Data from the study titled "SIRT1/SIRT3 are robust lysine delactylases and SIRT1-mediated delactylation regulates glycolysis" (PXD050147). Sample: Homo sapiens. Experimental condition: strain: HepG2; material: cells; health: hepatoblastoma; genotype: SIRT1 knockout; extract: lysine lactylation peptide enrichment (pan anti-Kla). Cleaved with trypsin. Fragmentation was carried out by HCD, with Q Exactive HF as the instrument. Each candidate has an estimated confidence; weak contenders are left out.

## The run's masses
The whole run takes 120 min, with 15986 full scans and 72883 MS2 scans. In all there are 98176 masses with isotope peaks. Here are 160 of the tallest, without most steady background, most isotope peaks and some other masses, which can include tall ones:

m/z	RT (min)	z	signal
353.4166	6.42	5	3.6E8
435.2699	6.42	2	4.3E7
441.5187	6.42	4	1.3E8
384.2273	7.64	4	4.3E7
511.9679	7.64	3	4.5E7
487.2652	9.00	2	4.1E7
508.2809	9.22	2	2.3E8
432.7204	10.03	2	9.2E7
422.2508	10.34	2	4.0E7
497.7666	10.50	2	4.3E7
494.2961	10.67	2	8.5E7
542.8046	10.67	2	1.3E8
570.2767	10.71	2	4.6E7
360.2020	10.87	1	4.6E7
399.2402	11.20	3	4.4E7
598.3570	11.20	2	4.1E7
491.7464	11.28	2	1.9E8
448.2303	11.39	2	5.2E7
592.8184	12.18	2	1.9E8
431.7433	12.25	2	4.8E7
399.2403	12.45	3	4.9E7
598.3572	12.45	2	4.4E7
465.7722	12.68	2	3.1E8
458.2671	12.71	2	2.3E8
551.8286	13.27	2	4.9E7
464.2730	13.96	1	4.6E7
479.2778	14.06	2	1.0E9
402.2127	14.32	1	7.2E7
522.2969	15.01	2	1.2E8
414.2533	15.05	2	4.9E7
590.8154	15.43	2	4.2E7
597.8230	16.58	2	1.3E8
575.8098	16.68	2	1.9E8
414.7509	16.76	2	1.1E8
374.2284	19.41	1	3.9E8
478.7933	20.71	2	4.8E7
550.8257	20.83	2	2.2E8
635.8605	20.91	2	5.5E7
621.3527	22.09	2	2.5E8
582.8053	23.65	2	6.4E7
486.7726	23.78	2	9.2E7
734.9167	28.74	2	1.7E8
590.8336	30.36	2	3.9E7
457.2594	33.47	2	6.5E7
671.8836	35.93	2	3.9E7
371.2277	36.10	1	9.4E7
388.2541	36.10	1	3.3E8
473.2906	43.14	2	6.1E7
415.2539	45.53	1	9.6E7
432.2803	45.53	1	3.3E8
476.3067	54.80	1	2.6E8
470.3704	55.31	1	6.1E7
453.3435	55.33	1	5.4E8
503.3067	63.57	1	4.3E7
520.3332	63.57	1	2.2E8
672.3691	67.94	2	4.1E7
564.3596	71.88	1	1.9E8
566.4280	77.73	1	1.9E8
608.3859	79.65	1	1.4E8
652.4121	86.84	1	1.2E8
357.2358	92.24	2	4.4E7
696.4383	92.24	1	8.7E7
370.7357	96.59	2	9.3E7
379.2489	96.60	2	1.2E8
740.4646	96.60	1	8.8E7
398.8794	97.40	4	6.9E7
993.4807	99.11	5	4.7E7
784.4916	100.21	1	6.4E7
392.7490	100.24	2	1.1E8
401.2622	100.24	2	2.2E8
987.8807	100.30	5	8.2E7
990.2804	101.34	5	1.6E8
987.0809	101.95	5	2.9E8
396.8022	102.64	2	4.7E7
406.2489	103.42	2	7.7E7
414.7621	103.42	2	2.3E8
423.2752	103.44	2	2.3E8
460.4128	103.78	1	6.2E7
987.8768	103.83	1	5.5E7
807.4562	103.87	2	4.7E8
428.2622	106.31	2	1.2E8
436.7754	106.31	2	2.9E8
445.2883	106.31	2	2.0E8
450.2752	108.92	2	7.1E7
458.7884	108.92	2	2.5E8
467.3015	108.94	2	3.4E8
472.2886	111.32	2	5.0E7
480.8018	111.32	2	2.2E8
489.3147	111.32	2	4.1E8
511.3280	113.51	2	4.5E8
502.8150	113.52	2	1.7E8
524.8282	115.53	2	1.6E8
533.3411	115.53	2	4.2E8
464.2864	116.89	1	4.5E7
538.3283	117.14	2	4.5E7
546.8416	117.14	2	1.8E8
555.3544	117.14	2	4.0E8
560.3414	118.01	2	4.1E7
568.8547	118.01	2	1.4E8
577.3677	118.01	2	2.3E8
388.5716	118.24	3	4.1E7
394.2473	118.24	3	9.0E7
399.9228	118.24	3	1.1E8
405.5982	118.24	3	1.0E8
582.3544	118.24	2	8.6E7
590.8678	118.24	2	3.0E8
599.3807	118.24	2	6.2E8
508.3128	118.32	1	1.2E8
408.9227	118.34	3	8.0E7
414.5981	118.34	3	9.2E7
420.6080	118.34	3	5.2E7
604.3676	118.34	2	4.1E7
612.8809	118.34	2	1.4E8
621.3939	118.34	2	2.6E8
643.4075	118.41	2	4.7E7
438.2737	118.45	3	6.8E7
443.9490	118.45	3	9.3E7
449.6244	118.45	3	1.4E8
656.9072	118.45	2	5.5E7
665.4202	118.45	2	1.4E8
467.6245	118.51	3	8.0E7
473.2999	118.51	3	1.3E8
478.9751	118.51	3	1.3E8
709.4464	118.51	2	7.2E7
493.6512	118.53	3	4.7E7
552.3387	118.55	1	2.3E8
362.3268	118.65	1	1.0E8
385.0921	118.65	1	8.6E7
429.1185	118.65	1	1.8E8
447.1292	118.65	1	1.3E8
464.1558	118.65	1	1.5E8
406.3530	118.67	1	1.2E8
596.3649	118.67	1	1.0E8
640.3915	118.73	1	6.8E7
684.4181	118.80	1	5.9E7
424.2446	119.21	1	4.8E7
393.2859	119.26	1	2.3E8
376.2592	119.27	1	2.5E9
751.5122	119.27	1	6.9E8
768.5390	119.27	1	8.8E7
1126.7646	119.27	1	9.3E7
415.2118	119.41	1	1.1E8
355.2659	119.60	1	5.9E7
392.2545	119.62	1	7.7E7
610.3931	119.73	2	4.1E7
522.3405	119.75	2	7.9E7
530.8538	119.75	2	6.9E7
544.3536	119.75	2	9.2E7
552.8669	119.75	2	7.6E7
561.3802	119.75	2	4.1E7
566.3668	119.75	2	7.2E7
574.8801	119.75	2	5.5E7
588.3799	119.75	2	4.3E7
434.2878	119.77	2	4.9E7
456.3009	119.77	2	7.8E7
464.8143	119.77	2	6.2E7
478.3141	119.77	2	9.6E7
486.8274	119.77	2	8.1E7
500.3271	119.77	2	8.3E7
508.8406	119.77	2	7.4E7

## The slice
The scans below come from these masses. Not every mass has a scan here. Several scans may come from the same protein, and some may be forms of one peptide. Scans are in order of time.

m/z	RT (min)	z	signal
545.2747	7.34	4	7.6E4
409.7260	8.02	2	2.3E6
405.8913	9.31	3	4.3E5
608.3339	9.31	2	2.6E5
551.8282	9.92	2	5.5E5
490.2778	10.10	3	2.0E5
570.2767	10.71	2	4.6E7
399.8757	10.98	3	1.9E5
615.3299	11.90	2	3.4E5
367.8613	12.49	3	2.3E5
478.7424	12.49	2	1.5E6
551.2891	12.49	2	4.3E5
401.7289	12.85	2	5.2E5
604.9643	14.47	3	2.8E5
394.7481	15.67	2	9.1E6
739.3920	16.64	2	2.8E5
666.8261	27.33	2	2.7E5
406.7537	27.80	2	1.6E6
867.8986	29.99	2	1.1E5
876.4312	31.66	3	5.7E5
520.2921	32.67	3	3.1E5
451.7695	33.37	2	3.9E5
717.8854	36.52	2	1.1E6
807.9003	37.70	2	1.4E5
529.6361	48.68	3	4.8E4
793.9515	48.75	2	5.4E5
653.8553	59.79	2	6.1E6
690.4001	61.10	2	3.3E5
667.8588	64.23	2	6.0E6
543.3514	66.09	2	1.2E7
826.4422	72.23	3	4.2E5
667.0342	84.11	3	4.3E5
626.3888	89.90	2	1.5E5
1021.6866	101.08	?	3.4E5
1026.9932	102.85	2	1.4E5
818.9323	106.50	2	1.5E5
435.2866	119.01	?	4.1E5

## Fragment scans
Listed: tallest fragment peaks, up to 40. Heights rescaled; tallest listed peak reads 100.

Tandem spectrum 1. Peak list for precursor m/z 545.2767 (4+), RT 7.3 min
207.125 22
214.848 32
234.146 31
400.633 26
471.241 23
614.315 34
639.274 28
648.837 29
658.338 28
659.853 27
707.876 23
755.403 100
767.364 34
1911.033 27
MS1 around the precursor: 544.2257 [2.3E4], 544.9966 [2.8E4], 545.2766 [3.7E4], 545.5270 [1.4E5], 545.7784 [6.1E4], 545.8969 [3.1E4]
Best match: ALQHTESPSETNKPHSK[+72.0211]SK
Confidence in the match: 35%
Next best: something else, 65%
Fragment ions: y2 = 234.15, y6 = 755.40, y10 2+ = 614.32, y12 3+ = 471.24, b7 = 767.36

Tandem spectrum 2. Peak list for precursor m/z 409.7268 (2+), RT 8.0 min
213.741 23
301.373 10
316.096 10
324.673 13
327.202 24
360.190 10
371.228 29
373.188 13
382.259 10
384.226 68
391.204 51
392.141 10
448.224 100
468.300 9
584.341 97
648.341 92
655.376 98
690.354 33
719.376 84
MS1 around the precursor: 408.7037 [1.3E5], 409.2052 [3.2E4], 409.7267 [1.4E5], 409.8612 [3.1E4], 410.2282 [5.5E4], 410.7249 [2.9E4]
Best match: VAK[+72.0211]GPM[+15.9949]K
Confidence in the match: 90%
Fragment ions: y3 = 391.20, y4 = 448.22, y5 = 648.34, y5 2+ = 324.67, y6 = 719.38, y6 2+ = 360.19, b3 = 371.23, y3-CH4SO = 327.20, y3-H2O = 373.19, y4-CH4SO = 384.23, y5-CH4SO = 584.34, y6-CH4SO = 655.38

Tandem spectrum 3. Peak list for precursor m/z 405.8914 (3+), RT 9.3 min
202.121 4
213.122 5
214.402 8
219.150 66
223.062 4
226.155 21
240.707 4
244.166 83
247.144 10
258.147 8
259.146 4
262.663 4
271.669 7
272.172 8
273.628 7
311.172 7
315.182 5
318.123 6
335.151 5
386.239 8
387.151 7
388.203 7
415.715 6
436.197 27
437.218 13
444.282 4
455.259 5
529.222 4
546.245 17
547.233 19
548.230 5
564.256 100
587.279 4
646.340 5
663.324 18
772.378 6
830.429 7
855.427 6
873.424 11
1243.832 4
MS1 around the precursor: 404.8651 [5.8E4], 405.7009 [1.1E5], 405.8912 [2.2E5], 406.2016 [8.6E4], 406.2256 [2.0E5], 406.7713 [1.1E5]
Best match: K[+72.0211]GKPSSDTVPK
Confidence in the match: 85%
Next best: something else, 15%
Fragment ions: y2 = 244.17, y4 = 444.28, y6 = 646.34, y8 = 830.43, y8 2+ = 415.72, b2 = 258.15, b3 = 386.24, b7 = 772.38, b8 = 873.42, b8 2+ = 437.22, y2-H2O = 226.16, b8-H2O = 855.43, internal-PSSD = 387.15

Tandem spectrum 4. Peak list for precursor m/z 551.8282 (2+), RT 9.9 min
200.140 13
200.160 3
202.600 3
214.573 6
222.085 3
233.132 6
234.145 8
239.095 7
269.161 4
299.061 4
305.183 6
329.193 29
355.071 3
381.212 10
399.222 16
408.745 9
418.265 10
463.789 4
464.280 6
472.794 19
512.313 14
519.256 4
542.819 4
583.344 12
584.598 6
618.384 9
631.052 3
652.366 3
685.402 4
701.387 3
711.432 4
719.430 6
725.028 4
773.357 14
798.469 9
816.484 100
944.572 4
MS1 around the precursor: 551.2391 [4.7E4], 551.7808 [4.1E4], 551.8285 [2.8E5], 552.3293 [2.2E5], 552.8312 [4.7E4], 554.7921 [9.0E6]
Best match: SAKPTK[+72.0211]LASK
Confidence in the match: 75%
Next best: something else, 25%
Fragment ions: y2 = 234.15, y3 = 305.18, y4 = 418.27, y5 = 618.38, y6 = 719.43, y7 = 816.48, y7 2+ = 408.75, y8 = 944.57, y8 2+ = 472.79, b7 = 798.47, y8-H2O 2+ = 463.79, y8-NH3 2+ = 464.28, b3-H2O = 269.16, prec-H2O 2+ = 542.82, internal-AK = 200.14, internal-PTK[+72.0211]-H2O = 381.21, internal-PTK[+72.0211] = 399.22, internal-PTK[+72.0211]LA = 583.34

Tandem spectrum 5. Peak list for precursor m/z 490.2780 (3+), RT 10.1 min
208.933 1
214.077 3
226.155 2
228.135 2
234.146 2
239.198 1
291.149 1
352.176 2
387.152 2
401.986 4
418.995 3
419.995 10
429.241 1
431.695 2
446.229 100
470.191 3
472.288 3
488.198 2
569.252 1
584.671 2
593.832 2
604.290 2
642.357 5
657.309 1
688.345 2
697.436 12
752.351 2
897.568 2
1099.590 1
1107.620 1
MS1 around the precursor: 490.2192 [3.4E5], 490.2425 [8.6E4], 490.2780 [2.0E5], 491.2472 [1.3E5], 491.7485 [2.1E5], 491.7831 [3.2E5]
Best match: GKPSSDTVPKPK[+72.0211]R
Confidence in the match: 35%
Next best: something else, 65%
Fragment ions: y3 = 472.29, y5 = 697.44, y7 = 897.57, y9 = 1099.59, y10 2+ = 593.83, y11 2+ = 642.36, y3-NH3 2+ = 228.14

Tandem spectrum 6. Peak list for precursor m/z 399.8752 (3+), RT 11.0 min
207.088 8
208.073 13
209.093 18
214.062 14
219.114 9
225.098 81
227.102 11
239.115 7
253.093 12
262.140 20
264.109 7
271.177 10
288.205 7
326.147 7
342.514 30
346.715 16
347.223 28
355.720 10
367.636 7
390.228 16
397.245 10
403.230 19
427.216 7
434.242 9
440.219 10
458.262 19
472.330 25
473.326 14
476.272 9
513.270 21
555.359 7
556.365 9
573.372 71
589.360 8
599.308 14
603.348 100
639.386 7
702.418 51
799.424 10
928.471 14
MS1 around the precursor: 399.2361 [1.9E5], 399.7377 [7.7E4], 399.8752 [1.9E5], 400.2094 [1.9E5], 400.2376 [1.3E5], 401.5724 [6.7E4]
Best match: ATPEK[+72.0211]SLHDK
Confidence in the match: 40%
Next best: something else, 60%
Fragment ions: y2 = 262.14, y7 = 928.47, y8 2+ = 513.27, y8 3+ = 342.51, b5 = 599.31, b7 = 799.42

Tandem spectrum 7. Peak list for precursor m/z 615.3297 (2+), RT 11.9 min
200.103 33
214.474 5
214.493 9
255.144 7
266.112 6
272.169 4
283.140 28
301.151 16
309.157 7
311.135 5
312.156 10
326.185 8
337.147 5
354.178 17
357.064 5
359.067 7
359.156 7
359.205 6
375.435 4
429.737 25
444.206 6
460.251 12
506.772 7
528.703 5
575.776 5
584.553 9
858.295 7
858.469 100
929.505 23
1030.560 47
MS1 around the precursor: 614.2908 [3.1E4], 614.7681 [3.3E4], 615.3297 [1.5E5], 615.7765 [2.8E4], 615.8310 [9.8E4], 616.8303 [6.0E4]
Best match: AQTAPTK[+72.0211]TSPR
Confidence in the match: 75%
Next best: something else, 25%
Fragment ions: y2 = 272.17, y3 = 359.21, y4 = 460.25, y7 = 858.47, y7 2+ = 429.74, y8 = 929.51, y9 = 1030.56, b2 = 200.10, b3 = 301.15, y2-NH3 = 255.14, y9-H2O 2+ = 506.77, b3-H2O = 283.14, b4-H2O = 354.18

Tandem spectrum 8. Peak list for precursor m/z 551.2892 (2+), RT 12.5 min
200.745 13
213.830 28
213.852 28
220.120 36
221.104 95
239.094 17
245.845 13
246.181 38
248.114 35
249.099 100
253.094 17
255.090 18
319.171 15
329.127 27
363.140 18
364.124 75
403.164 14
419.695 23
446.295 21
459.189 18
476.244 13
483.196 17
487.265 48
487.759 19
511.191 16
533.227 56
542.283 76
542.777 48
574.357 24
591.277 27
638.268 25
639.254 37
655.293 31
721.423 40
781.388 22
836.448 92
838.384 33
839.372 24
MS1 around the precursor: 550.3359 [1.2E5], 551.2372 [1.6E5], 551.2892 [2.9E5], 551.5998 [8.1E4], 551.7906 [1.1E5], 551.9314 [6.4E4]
Best match: QHDFQK[+72.0211]VK
Confidence in the match: 90%
Fragment ions: y2 = 246.18, y3 = 446.30, y4 = 574.36, y5 = 721.42, y6 = 836.45, y7 2+ = 487.27, b2-H2O = 248.11, b2-NH3 = 249.10, b3-H2O = 363.14, b3-NH3 = 364.12, b4-NH3 = 511.19, b5-H2O = 638.27, b5-NH3 = 639.25, b6-H2O = 838.38, b6-NH3 = 839.37, b6-H2O 2+ = 419.70, prec-H2O 2+ = 542.28, prec-NH3 2+ = 542.78, internal-HD = 253.09, internal-DFQK[+72.0211] = 591.28

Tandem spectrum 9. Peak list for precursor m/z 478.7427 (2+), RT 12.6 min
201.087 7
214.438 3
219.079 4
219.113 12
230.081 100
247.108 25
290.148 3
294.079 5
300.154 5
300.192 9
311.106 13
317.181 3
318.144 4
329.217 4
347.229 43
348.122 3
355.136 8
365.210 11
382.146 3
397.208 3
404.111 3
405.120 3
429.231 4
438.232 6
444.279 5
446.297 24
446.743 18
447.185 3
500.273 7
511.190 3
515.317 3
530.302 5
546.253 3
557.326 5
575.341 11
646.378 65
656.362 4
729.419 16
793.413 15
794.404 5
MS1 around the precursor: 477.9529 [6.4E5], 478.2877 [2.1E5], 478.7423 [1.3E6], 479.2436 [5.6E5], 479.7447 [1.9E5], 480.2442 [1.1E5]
Best match: YM[+15.9949]AEVK[+72.0211]K
Confidence in the match: 65%
Next best: YM[+15.9949]AEVKK[+72.0211], 10%; something else, 25%
Fragment ions (top candidate): y2 = 347.23, y3 = 446.30, y4 = 575.34, y5 = 646.38, y6 = 793.41, y6 2+ = 397.21, b2 = 311.11, b3 = 382.15, b4 = 511.19, y2-H2O = 329.22, y4-H2O = 557.33, y6-CH4SO = 729.42, y6-CH4SO 2+ = 365.21, b2-CH4SO = 247.11, b3-CH4SO = 318.14, b4-CH4SO = 447.19, b5-CH4SO = 546.25, prec-CH4SO 2+ = 446.74, internal-AEV = 300.15, internal-M[+15.9949]AE = 348.12, internal-AEVK[+72.0211] = 500.27

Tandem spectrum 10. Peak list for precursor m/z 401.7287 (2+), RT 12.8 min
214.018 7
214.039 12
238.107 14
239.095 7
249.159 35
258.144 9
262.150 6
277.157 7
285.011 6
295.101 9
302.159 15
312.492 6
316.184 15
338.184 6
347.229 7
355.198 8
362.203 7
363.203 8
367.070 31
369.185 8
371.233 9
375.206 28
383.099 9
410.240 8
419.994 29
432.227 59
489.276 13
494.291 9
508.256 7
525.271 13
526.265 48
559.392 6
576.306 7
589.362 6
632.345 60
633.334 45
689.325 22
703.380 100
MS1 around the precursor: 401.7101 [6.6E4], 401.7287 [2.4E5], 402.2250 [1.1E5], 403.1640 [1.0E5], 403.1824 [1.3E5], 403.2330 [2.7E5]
Relative to scan 2, the neutral mass is about 16.00 Da lighter. The peaks in common include that scan's b3. Moved by the same mass: that scan's y3 to 375.21, y4 to 432.23, y5 to 632.35, y6 to 703.38.
Best match: VAK[+72.0211]GPMK
Confidence in the match: 90%
Fragment ions: y3 = 375.21, y4 = 432.23, y5 = 632.35, y6 = 703.38, b3 = 371.23, b4-H2O = 410.24, internal-K[+72.0211]GP = 355.20

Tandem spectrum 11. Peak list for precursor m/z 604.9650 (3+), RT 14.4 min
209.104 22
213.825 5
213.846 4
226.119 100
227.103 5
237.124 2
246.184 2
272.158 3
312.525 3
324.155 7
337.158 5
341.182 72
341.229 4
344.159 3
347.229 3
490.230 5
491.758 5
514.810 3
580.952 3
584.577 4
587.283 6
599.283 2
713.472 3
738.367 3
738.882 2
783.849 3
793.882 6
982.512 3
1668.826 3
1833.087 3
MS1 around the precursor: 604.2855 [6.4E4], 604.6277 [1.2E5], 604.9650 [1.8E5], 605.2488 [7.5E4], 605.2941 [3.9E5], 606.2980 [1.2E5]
Best match: AHQC[+57.0215]GDDDK[+72.0211]TRPLVK with an M+1 precursor
Confidence in the match: 40%
Next best: something else, 60%
Fragment ions: y2 = 246.18, y6 = 713.47, y8 2+ = 514.81, y12 2+ = 738.37, y14 3+ = 580.95, b2 = 209.10, b3 = 337.16, b13 2+ = 783.85, y13-NH3 2+ = 793.88

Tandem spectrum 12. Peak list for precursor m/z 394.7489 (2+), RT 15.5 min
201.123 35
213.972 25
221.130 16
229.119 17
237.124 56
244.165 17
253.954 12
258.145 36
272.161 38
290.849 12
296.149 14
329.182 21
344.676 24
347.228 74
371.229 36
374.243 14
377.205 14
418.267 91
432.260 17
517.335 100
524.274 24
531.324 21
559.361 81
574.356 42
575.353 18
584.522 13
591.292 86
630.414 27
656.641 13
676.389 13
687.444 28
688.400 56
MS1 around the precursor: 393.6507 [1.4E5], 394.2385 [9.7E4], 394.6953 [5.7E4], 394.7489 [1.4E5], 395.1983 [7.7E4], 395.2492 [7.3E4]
Best match: TGIVAK[+72.0211]K
Confidence in the match: 50%
Next best: TGIVAKK[+72.0211], 20%; something else, 30%
Fragment ions (top candidate): y2 = 347.23, y3 = 418.27, y4 = 517.34, y5 = 630.41, y6 = 687.44, b3 = 272.16, b4 = 371.23, a3 = 244.17

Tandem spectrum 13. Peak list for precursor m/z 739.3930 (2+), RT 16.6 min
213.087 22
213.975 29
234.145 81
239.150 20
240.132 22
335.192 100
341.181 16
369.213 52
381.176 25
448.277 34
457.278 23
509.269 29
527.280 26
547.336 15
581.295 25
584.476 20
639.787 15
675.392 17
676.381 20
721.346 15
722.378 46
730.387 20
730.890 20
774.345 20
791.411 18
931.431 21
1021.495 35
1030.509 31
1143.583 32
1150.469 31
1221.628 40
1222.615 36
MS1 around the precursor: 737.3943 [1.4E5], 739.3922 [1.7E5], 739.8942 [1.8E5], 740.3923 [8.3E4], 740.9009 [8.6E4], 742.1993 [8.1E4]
Best match: KQK[+72.0211]TEDEVLTSK
Confidence in the match: 75%
Next best: something else, 25%
Fragment ions: y2 = 234.15, y3 = 335.19, y4 = 448.28, y5 = 547.34, y6 = 676.38, y7 = 791.41, y9 = 1021.50, y10 = 1221.63, b3 = 457.28, b7 = 931.43, b8 = 1030.51, b9 = 1143.58, b2-H2O = 239.15, b2-NH3 = 240.13, prec-H2O 2+ = 730.39, prec-NH3 2+ = 730.89

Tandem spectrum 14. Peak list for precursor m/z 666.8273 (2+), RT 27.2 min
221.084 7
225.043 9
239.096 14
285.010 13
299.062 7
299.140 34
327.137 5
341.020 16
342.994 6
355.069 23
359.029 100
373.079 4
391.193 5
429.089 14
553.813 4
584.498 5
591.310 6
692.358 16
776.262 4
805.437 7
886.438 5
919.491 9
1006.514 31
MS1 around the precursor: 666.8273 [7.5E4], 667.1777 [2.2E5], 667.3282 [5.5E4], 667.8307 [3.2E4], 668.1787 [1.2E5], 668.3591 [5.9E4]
Best match: YYSNLTK[+72.0211]SER
Confidence in the match: 90%
Fragment ions: y3 = 391.19, y4 = 591.31, y5 = 692.36, y6 = 805.44, y7 = 919.49, y8 = 1006.51, b2 = 327.14, a2 = 299.14

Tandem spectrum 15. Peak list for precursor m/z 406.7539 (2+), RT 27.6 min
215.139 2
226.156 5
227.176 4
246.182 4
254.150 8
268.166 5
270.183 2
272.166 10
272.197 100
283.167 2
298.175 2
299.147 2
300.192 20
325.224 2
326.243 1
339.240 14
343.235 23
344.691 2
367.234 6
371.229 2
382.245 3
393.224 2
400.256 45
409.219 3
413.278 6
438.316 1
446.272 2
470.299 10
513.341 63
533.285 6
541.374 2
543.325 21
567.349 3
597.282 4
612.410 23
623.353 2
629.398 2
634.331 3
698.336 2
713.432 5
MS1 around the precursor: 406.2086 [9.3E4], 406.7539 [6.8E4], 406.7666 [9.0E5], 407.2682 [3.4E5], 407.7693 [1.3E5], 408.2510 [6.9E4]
Best match: VGLPK[+72.0211]AR
Confidence in the match: 40%
Next best: something else, 60%
Fragment ions: y3 = 446.27, y4 = 543.33, y4 2+ = 272.17, y6 = 713.43, b3 = 270.18, b4 = 367.23, b5 = 567.35, a4 = 339.24

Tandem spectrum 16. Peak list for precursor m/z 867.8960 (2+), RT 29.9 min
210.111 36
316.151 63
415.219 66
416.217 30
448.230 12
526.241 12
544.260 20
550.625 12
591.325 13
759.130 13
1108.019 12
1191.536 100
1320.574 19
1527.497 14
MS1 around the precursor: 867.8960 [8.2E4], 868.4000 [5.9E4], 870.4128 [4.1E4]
Best match: K[+72.0211]DVEPSC[+57.0215]SGSSLGPDK
Confidence in the match: 40%
Next best: something else, 60%
Fragment ions: y4 = 416.22, y12 = 1191.54, y13 = 1320.57, b2 = 316.15, b3 = 415.22, b4 = 544.26

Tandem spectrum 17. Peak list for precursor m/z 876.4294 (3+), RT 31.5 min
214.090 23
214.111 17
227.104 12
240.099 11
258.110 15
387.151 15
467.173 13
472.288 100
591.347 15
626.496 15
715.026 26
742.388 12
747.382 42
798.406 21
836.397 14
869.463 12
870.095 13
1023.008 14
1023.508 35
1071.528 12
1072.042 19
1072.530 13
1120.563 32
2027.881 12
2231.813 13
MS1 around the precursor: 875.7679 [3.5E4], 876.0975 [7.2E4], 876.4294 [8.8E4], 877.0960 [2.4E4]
Best match: QEEPPPGPQRPDQSAAAAGPGDPK[+72.0211]R with an M+2 precursor
Confidence in the match: 35%
Next best: something else, 65%
Fragment ions: y3 = 472.29, y7 = 798.41, y8 = 869.46, y20 2+ = 1023.01, y21 2+ = 1071.53, b2 = 258.11, b3 = 387.15, b2-H2O = 240.10, b4-NH3 = 467.17, prec-NH3 3+ = 870.10, internal-EP = 227.10, y20 2+ isotope = 1023.51

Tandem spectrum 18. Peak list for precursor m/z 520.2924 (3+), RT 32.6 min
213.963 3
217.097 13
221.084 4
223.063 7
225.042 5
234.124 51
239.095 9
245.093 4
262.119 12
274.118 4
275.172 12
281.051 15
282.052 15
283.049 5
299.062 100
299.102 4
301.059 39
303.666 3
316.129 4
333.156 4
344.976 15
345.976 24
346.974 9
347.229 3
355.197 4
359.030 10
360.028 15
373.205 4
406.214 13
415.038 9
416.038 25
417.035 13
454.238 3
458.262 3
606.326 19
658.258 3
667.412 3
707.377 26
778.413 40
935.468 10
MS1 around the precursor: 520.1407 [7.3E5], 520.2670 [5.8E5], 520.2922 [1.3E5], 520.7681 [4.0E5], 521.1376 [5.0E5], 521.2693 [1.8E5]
Best match: K[+72.0211]PKLQNATPTNFK
Confidence in the match: 35%
Next best: something else, 65%
Fragment ions: y5 = 606.33, y5 2+ = 303.67, y6 = 707.38, y7 = 778.41, b5 = 667.41

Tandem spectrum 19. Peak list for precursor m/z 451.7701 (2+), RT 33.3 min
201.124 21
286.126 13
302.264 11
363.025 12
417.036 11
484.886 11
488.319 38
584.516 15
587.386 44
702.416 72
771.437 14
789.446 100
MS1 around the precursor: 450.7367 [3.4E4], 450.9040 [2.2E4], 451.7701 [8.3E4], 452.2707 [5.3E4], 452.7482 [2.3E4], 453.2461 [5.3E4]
Best match: LSDVLK[+72.0211]R
Confidence in the match: 75%
Next best: something else, 25%
Fragment ions: y3 = 488.32, y4 = 587.39, y5 = 702.42, y6 = 789.45, b2 = 201.12, y6-H2O = 771.44

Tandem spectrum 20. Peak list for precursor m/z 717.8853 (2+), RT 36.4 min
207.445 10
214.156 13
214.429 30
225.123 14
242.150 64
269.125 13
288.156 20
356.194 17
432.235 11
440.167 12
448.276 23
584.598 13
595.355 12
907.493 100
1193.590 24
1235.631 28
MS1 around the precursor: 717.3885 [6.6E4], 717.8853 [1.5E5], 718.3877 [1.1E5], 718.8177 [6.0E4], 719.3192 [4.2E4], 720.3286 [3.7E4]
Best match: LQNATPTNFK[+72.0211]TK
Confidence in the match: 40%
Next best: something else, 60%
Fragment ions: y3 = 448.28, y4 = 595.36, y7 = 907.49, b2 = 242.15, b3 = 356.19, b2-NH3 = 225.12, a2 = 214.16

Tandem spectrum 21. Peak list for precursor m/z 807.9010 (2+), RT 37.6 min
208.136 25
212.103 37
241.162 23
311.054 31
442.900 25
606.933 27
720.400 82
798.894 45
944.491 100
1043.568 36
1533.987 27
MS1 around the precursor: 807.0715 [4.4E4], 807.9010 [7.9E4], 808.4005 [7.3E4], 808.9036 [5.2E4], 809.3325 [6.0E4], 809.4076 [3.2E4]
Best match: NPSDSAVHSPFTK[+72.0211]R
Confidence in the match: 40%
Next best: something else, 60%
Fragment ions: y5 = 720.40, y7 = 944.49, y8 = 1043.57, b2 = 212.10, prec-H2O 2+ = 798.89

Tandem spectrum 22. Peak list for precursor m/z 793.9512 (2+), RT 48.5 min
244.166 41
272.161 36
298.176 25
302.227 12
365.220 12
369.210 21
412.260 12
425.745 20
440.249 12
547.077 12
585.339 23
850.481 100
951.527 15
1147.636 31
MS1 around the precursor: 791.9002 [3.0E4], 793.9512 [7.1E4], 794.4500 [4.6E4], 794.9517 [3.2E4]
Best match: K[+72.0211]APAPVTPPAPVQNK
Confidence in the match: 40%
Next best: something else, 60%
Fragment ions: y5 = 585.34, y8 = 850.48, y8 2+ = 425.75, y9 = 951.53, y11 = 1147.64, b2 = 272.16, b3 = 369.21, b4 = 440.25, a2 = 244.17, internal-PVT = 298.18, internal-PAPV = 365.22

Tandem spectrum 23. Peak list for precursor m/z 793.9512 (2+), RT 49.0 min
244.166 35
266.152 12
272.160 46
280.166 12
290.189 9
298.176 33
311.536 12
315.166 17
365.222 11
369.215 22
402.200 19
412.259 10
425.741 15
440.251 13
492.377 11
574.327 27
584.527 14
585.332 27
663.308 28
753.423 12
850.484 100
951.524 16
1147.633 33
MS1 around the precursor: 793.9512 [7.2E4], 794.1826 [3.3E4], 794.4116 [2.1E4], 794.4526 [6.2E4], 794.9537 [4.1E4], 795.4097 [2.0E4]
Best match: K[+72.0211]APAPVTPPAPVQNK
Confidence in the match: 90%
Fragment ions: y5 = 585.33, y7 = 753.42, y8 = 850.48, y8 2+ = 425.74, y9 = 951.52, y11 = 1147.63, y11 2+ = 574.33, b2 = 272.16, b3 = 369.22, b4 = 440.25, a2 = 244.17, internal-PVT-H2O = 280.17, internal-PVT = 298.18

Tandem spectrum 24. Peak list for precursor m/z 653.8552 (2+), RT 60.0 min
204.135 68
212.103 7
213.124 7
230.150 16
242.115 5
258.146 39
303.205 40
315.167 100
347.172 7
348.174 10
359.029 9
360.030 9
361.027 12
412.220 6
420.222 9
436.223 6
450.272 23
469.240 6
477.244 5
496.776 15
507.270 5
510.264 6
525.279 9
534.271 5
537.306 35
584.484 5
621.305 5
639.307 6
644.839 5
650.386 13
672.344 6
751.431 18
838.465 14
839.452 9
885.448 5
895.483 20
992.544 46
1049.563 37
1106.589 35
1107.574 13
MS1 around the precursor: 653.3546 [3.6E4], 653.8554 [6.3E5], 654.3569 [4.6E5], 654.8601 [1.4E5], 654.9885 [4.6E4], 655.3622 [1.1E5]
Best match: K[+72.0211]GGPGSTLSFVGK
Confidence in the match: 75%
Next best: something else, 25%
Fragment ions: y2 = 204.14, y3 = 303.21, y4 = 450.27, y5 = 537.31, y6 = 650.39, y7 = 751.43, y8 = 838.47, y9 = 895.48, y10 = 992.54, y10 2+ = 496.78, y11 = 1049.56, y11 2+ = 525.28, y12 = 1106.59, b2 = 258.15, b3 = 315.17, b4 = 412.22, b5 = 469.24, b7-H2O = 639.31, b9-H2O 2+ = 420.22, a2 = 230.15, prec-H2O 2+ = 644.84, internal-GGP = 212.10, internal-PGS = 242.12

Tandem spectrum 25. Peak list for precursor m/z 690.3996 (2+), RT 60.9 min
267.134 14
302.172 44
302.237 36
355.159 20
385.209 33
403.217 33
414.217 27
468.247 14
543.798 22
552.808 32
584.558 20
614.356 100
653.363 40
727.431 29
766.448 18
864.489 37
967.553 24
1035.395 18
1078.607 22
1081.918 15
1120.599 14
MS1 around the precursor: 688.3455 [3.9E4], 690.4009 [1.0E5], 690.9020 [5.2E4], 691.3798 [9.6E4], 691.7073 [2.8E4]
Best match: TK[+72.0211]TIHLPEQLK
Confidence in the match: 75%
Next best: something else, 25%
Fragment ions: y5 = 614.36, y6 = 727.43, y7 = 864.49, y9 = 1078.61, b2 = 302.17, b3 = 403.22, b5 = 653.36, b6 = 766.45, b9 = 1120.60, b3-H2O = 385.21, internal-PEQ = 355.16, internal-LPEQ = 468.25

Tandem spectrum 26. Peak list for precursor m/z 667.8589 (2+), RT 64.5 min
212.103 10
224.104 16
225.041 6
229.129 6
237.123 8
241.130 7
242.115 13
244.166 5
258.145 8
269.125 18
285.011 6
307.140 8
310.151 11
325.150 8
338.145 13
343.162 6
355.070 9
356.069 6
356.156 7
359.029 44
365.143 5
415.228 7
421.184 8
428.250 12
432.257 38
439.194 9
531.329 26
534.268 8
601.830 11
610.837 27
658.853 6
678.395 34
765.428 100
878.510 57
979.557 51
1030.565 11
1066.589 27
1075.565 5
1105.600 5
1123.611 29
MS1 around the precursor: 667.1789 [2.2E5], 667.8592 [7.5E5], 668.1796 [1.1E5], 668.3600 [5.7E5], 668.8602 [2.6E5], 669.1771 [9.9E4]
Best match: GGPGSTLSFVGK[+72.0211]R
Confidence in the match: 75%
Next best: something else, 25%
Fragment ions: y3 = 432.26, y4 = 531.33, y5 = 678.40, y6 = 765.43, y7 = 878.51, y8 = 979.56, y9 = 1066.59, y10 = 1123.61, y11 2+ = 610.84, b3 = 212.10, b4 = 269.13, b5 = 356.16, y3-NH3 = 415.23, y10-H2O = 1105.60, y11-H2O 2+ = 601.83, b5-H2O = 338.15, b6-H2O = 439.19, a4 = 241.13, prec-H2O 2+ = 658.85, internal-PGS-H2O = 224.10, internal-PGS = 242.12, internal-GK[+72.0211] = 258.15, internal-PGST = 343.16

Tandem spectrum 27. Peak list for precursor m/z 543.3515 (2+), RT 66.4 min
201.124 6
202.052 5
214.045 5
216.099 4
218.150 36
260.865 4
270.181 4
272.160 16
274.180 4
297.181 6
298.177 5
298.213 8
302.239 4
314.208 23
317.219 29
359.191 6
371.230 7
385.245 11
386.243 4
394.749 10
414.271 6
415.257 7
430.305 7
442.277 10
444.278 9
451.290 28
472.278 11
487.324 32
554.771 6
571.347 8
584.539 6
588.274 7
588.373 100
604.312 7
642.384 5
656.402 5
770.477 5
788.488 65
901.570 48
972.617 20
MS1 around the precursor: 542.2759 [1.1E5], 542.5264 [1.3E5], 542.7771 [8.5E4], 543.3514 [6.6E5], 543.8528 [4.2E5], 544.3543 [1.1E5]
Best match: LALK[+72.0211]TGIVAK
Confidence in the match: 75%
Next best: something else, 25%
Fragment ions: y2 = 218.15, y3 = 317.22, y4 = 430.31, y5 = 487.32, y6 = 588.37, y7 = 788.49, y7 2+ = 394.75, y8 = 901.57, y8 2+ = 451.29, y9 = 972.62, b3 = 298.21, b6 = 656.40, b7 2+ = 385.25, y2-NH3 = 201.12, y6-NH3 = 571.35, y7-H2O = 770.48, internal-GIV = 270.18, internal-TGI = 272.16, internal-LK[+72.0211] = 314.21, internal-K[+72.0211]TG = 359.19, internal-TGIV = 371.23, internal-LK[+72.0211]T = 415.26, internal-LK[+72.0211]TG = 472.28

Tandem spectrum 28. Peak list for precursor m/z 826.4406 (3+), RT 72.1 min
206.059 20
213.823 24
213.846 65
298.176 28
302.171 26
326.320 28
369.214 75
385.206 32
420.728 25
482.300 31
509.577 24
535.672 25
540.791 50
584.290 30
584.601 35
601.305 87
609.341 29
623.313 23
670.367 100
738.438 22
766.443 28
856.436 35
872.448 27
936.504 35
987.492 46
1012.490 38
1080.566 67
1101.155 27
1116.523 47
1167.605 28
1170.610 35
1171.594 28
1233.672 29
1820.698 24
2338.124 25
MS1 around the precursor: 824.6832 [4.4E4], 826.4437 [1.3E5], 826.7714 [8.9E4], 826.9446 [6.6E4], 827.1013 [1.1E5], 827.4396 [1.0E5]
Best match: TK[+72.0211]TIHLPEQLKEDGTLPTNNR
Confidence in the match: 40%
Next best: something else, 60%
Fragment ions: y5 = 601.31, y8 = 872.45, y9 = 987.49, y10 = 1116.52, y15 2+ = 856.44, b2 = 302.17, b6 = 766.44, b10 = 1233.67, y5-NH3 = 584.29, b3-H2O = 385.21, internal-GTLP = 369.21

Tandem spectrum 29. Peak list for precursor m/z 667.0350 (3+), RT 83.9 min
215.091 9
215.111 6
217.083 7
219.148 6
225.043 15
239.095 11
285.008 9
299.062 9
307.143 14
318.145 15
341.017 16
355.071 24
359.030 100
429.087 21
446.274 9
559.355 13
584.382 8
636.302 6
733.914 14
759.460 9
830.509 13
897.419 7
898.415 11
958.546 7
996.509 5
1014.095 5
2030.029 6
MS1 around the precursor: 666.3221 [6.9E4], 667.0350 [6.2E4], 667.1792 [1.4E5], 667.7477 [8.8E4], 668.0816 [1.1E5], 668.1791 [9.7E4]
Best match: SETSKPGPSGLQAK[+72.0211]LASLR
Confidence in the match: 40%
Next best: something else, 60%
Fragment ions: y4 = 446.27, y5 = 559.36, y6 = 759.46, y7 = 830.51, y14 2+ = 733.91, b2 = 217.08, b6-NH3 2+ = 307.14

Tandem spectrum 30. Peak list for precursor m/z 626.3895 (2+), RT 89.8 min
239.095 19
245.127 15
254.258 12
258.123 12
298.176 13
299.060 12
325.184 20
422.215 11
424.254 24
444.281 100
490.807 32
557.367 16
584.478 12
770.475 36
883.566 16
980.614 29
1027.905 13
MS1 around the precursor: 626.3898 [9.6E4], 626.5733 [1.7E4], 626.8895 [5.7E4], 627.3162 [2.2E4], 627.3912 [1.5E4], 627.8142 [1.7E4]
Best match: TGIPLNVLPK[+72.0211]K
Confidence in the match: 65%
Next best: TGIPLNVLPKK[+72.0211], 10%; something else, 25%
Fragment ions (top candidate): y3 = 444.28, y4 = 557.37, y6 = 770.48, y7 = 883.57, y8 = 980.61, y8 2+ = 490.81, internal-PK[+72.0211] = 298.18, internal-PLN = 325.18, internal-PLNV = 424.25

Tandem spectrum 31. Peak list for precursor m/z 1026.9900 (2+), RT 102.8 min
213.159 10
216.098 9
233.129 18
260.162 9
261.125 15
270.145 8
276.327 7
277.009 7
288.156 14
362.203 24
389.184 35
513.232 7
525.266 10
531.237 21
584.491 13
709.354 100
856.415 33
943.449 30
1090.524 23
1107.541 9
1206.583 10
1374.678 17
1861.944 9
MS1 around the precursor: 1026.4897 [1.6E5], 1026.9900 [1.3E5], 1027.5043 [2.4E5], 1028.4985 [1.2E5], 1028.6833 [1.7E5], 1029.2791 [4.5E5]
Best match: K[+72.0211]SQDFGNLFSFPSYSQK with an M+1 precursor
Confidence in the match: 90%
Fragment ions: y3 = 362.20, y4 = 525.27, y6 = 709.35, y7 = 856.42, y8 = 943.45, y9 = 1090.52, y12 = 1374.68, b2 = 288.16, b4 = 531.24, b2-H2O = 270.15, b4-H2O = 513.23, a2 = 260.16, internal-SQ = 216.10

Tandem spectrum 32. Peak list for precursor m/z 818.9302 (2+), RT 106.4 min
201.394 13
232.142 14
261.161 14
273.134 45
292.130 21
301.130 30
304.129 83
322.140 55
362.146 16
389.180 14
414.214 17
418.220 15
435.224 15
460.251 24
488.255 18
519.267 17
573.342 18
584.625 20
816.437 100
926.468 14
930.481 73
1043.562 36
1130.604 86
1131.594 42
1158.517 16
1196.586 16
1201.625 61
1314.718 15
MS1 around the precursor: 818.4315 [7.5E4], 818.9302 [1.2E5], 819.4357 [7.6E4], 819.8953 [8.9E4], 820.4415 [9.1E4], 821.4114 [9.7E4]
Best match: SSFLASLNPK[+72.0211]TWGR with an M+1 precursor
Confidence in the match: 90%
Fragment ions: y2 = 232.14, y3 = 418.22, y4 = 519.27, y6 = 816.44, y7 = 930.48, y8 = 1043.56, y9 = 1130.60, y10 = 1201.63, y11 = 1314.72, b3 = 322.14, b4 = 435.22, b3-H2O = 304.13, b5-H2O = 488.26, internal-FL = 261.16

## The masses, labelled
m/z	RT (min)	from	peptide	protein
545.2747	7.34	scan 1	ALQHTESPSETNKPHSK[+72.0211]SK (only a guess)	TRIP12, if the peptide is right
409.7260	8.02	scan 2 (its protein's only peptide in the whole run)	VAK[+72.0211]GPM[+15.9949]K	SCYL1 (rests on one peptide)
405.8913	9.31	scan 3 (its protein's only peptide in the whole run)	K[+72.0211]GKPSSDTVPK	TOP2B (rests on one peptide)
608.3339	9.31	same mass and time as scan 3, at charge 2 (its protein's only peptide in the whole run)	K[+72.0211]GKPSSDTVPK	TOP2B (rests on one peptide)
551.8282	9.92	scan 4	SAKPTK[+72.0211]LASK (uncertain)	TRIP12, if the peptide is right
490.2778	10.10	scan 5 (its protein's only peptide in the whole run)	GKPSSDTVPKPK[+72.0211]R (only a guess)	TOP2B, if the peptide is right (rests on one peptide)
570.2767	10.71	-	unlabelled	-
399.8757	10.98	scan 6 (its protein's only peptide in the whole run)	ATPEK[+72.0211]SLHDK (only a guess)	TOP2B, if the peptide is right (rests on one peptide)
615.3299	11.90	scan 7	AQTAPTK[+72.0211]TSPR (uncertain)	TRIP12, if the peptide is right
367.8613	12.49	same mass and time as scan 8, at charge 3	QHDFQK[+72.0211]VK	TEX10
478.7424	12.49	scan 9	YM[+15.9949]AEVK[+72.0211]K (uncertain)	TRIR, if the peptide is right
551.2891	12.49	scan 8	QHDFQK[+72.0211]VK	TEX10
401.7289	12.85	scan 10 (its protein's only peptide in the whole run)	VAK[+72.0211]GPMK	SCYL1 (rests on one peptide)
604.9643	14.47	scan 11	AHQC[+57.0215]GDDDK[+72.0211]TRPLVK with an M+1 precursor (only a guess)	TRIR, if the peptide is right
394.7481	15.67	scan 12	TGIVAK[+72.0211]K (uncertain)	TRIR, if the peptide is right
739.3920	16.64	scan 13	KQK[+72.0211]TEDEVLTSK (uncertain)	TRIR, if the peptide is right
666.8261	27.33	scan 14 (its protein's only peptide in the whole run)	YYSNLTK[+72.0211]SER	EEF2K (rests on one peptide)
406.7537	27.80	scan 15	VGLPK[+72.0211]AR (only a guess)	ERCC6, if the peptide is right
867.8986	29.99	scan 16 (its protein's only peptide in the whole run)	K[+72.0211]DVEPSC[+57.0215]SGSSLGPDK (only a guess)	THAP4, if the peptide is right (rests on one peptide)
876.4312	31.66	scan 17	QEEPPPGPQRPDQSAAAAGPGDPK[+72.0211]R with an M+2 precursor (only a guess)	TRIR, if the peptide is right
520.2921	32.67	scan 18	K[+72.0211]PKLQNATPTNFK (only a guess)	TEX10, if the peptide is right
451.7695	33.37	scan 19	LSDVLK[+72.0211]R (uncertain)	TRIP12, if the peptide is right
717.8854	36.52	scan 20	LQNATPTNFK[+72.0211]TK (only a guess)	TEX10, if the peptide is right
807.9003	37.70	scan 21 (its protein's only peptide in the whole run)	NPSDSAVHSPFTK[+72.0211]R (only a guess)	UBAP2L, if the peptide is right (rests on one peptide)
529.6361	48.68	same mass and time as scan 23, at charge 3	K[+72.0211]APAPVTPPAPVQNK	ERCC6
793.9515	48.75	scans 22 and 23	K[+72.0211]APAPVTPPAPVQNK	ERCC6
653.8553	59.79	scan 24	K[+72.0211]GGPGSTLSFVGK (uncertain)	TRIR, if the peptide is right
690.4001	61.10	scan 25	TK[+72.0211]TIHLPEQLK (uncertain)	TEX10, if the peptide is right
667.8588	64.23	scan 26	GGPGSTLSFVGK[+72.0211]R (uncertain)	TRIR, if the peptide is right
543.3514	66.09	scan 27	LALK[+72.0211]TGIVAK (uncertain)	TRIR, if the peptide is right
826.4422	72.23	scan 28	TK[+72.0211]TIHLPEQLKEDGTLPTNNR (only a guess)	TEX10, if the peptide is right
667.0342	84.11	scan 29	SETSKPGPSGLQAK[+72.0211]LASLR (only a guess)	TRIP12, if the peptide is right
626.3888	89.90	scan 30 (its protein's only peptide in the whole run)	TGIPLNVLPK[+72.0211]K (uncertain)	LTV1, if the peptide is right (rests on one peptide)
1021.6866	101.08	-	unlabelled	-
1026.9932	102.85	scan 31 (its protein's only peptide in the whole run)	K[+72.0211]SQDFGNLFSFPSYSQK with an M+1 precursor	TOP2B (rests on one peptide)
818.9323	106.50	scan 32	SSFLASLNPK[+72.0211]TWGR with an M+1 precursor	TRIP12
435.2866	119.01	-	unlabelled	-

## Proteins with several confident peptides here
- Scans 3 and 31: 2 peptides of DNA topoisomerase 2-beta (TOP2B, Q02880). These scans cover residues 1440-1456 and 1496-1506 of its 1626 residues. Scans 5 and 6 may belong here too.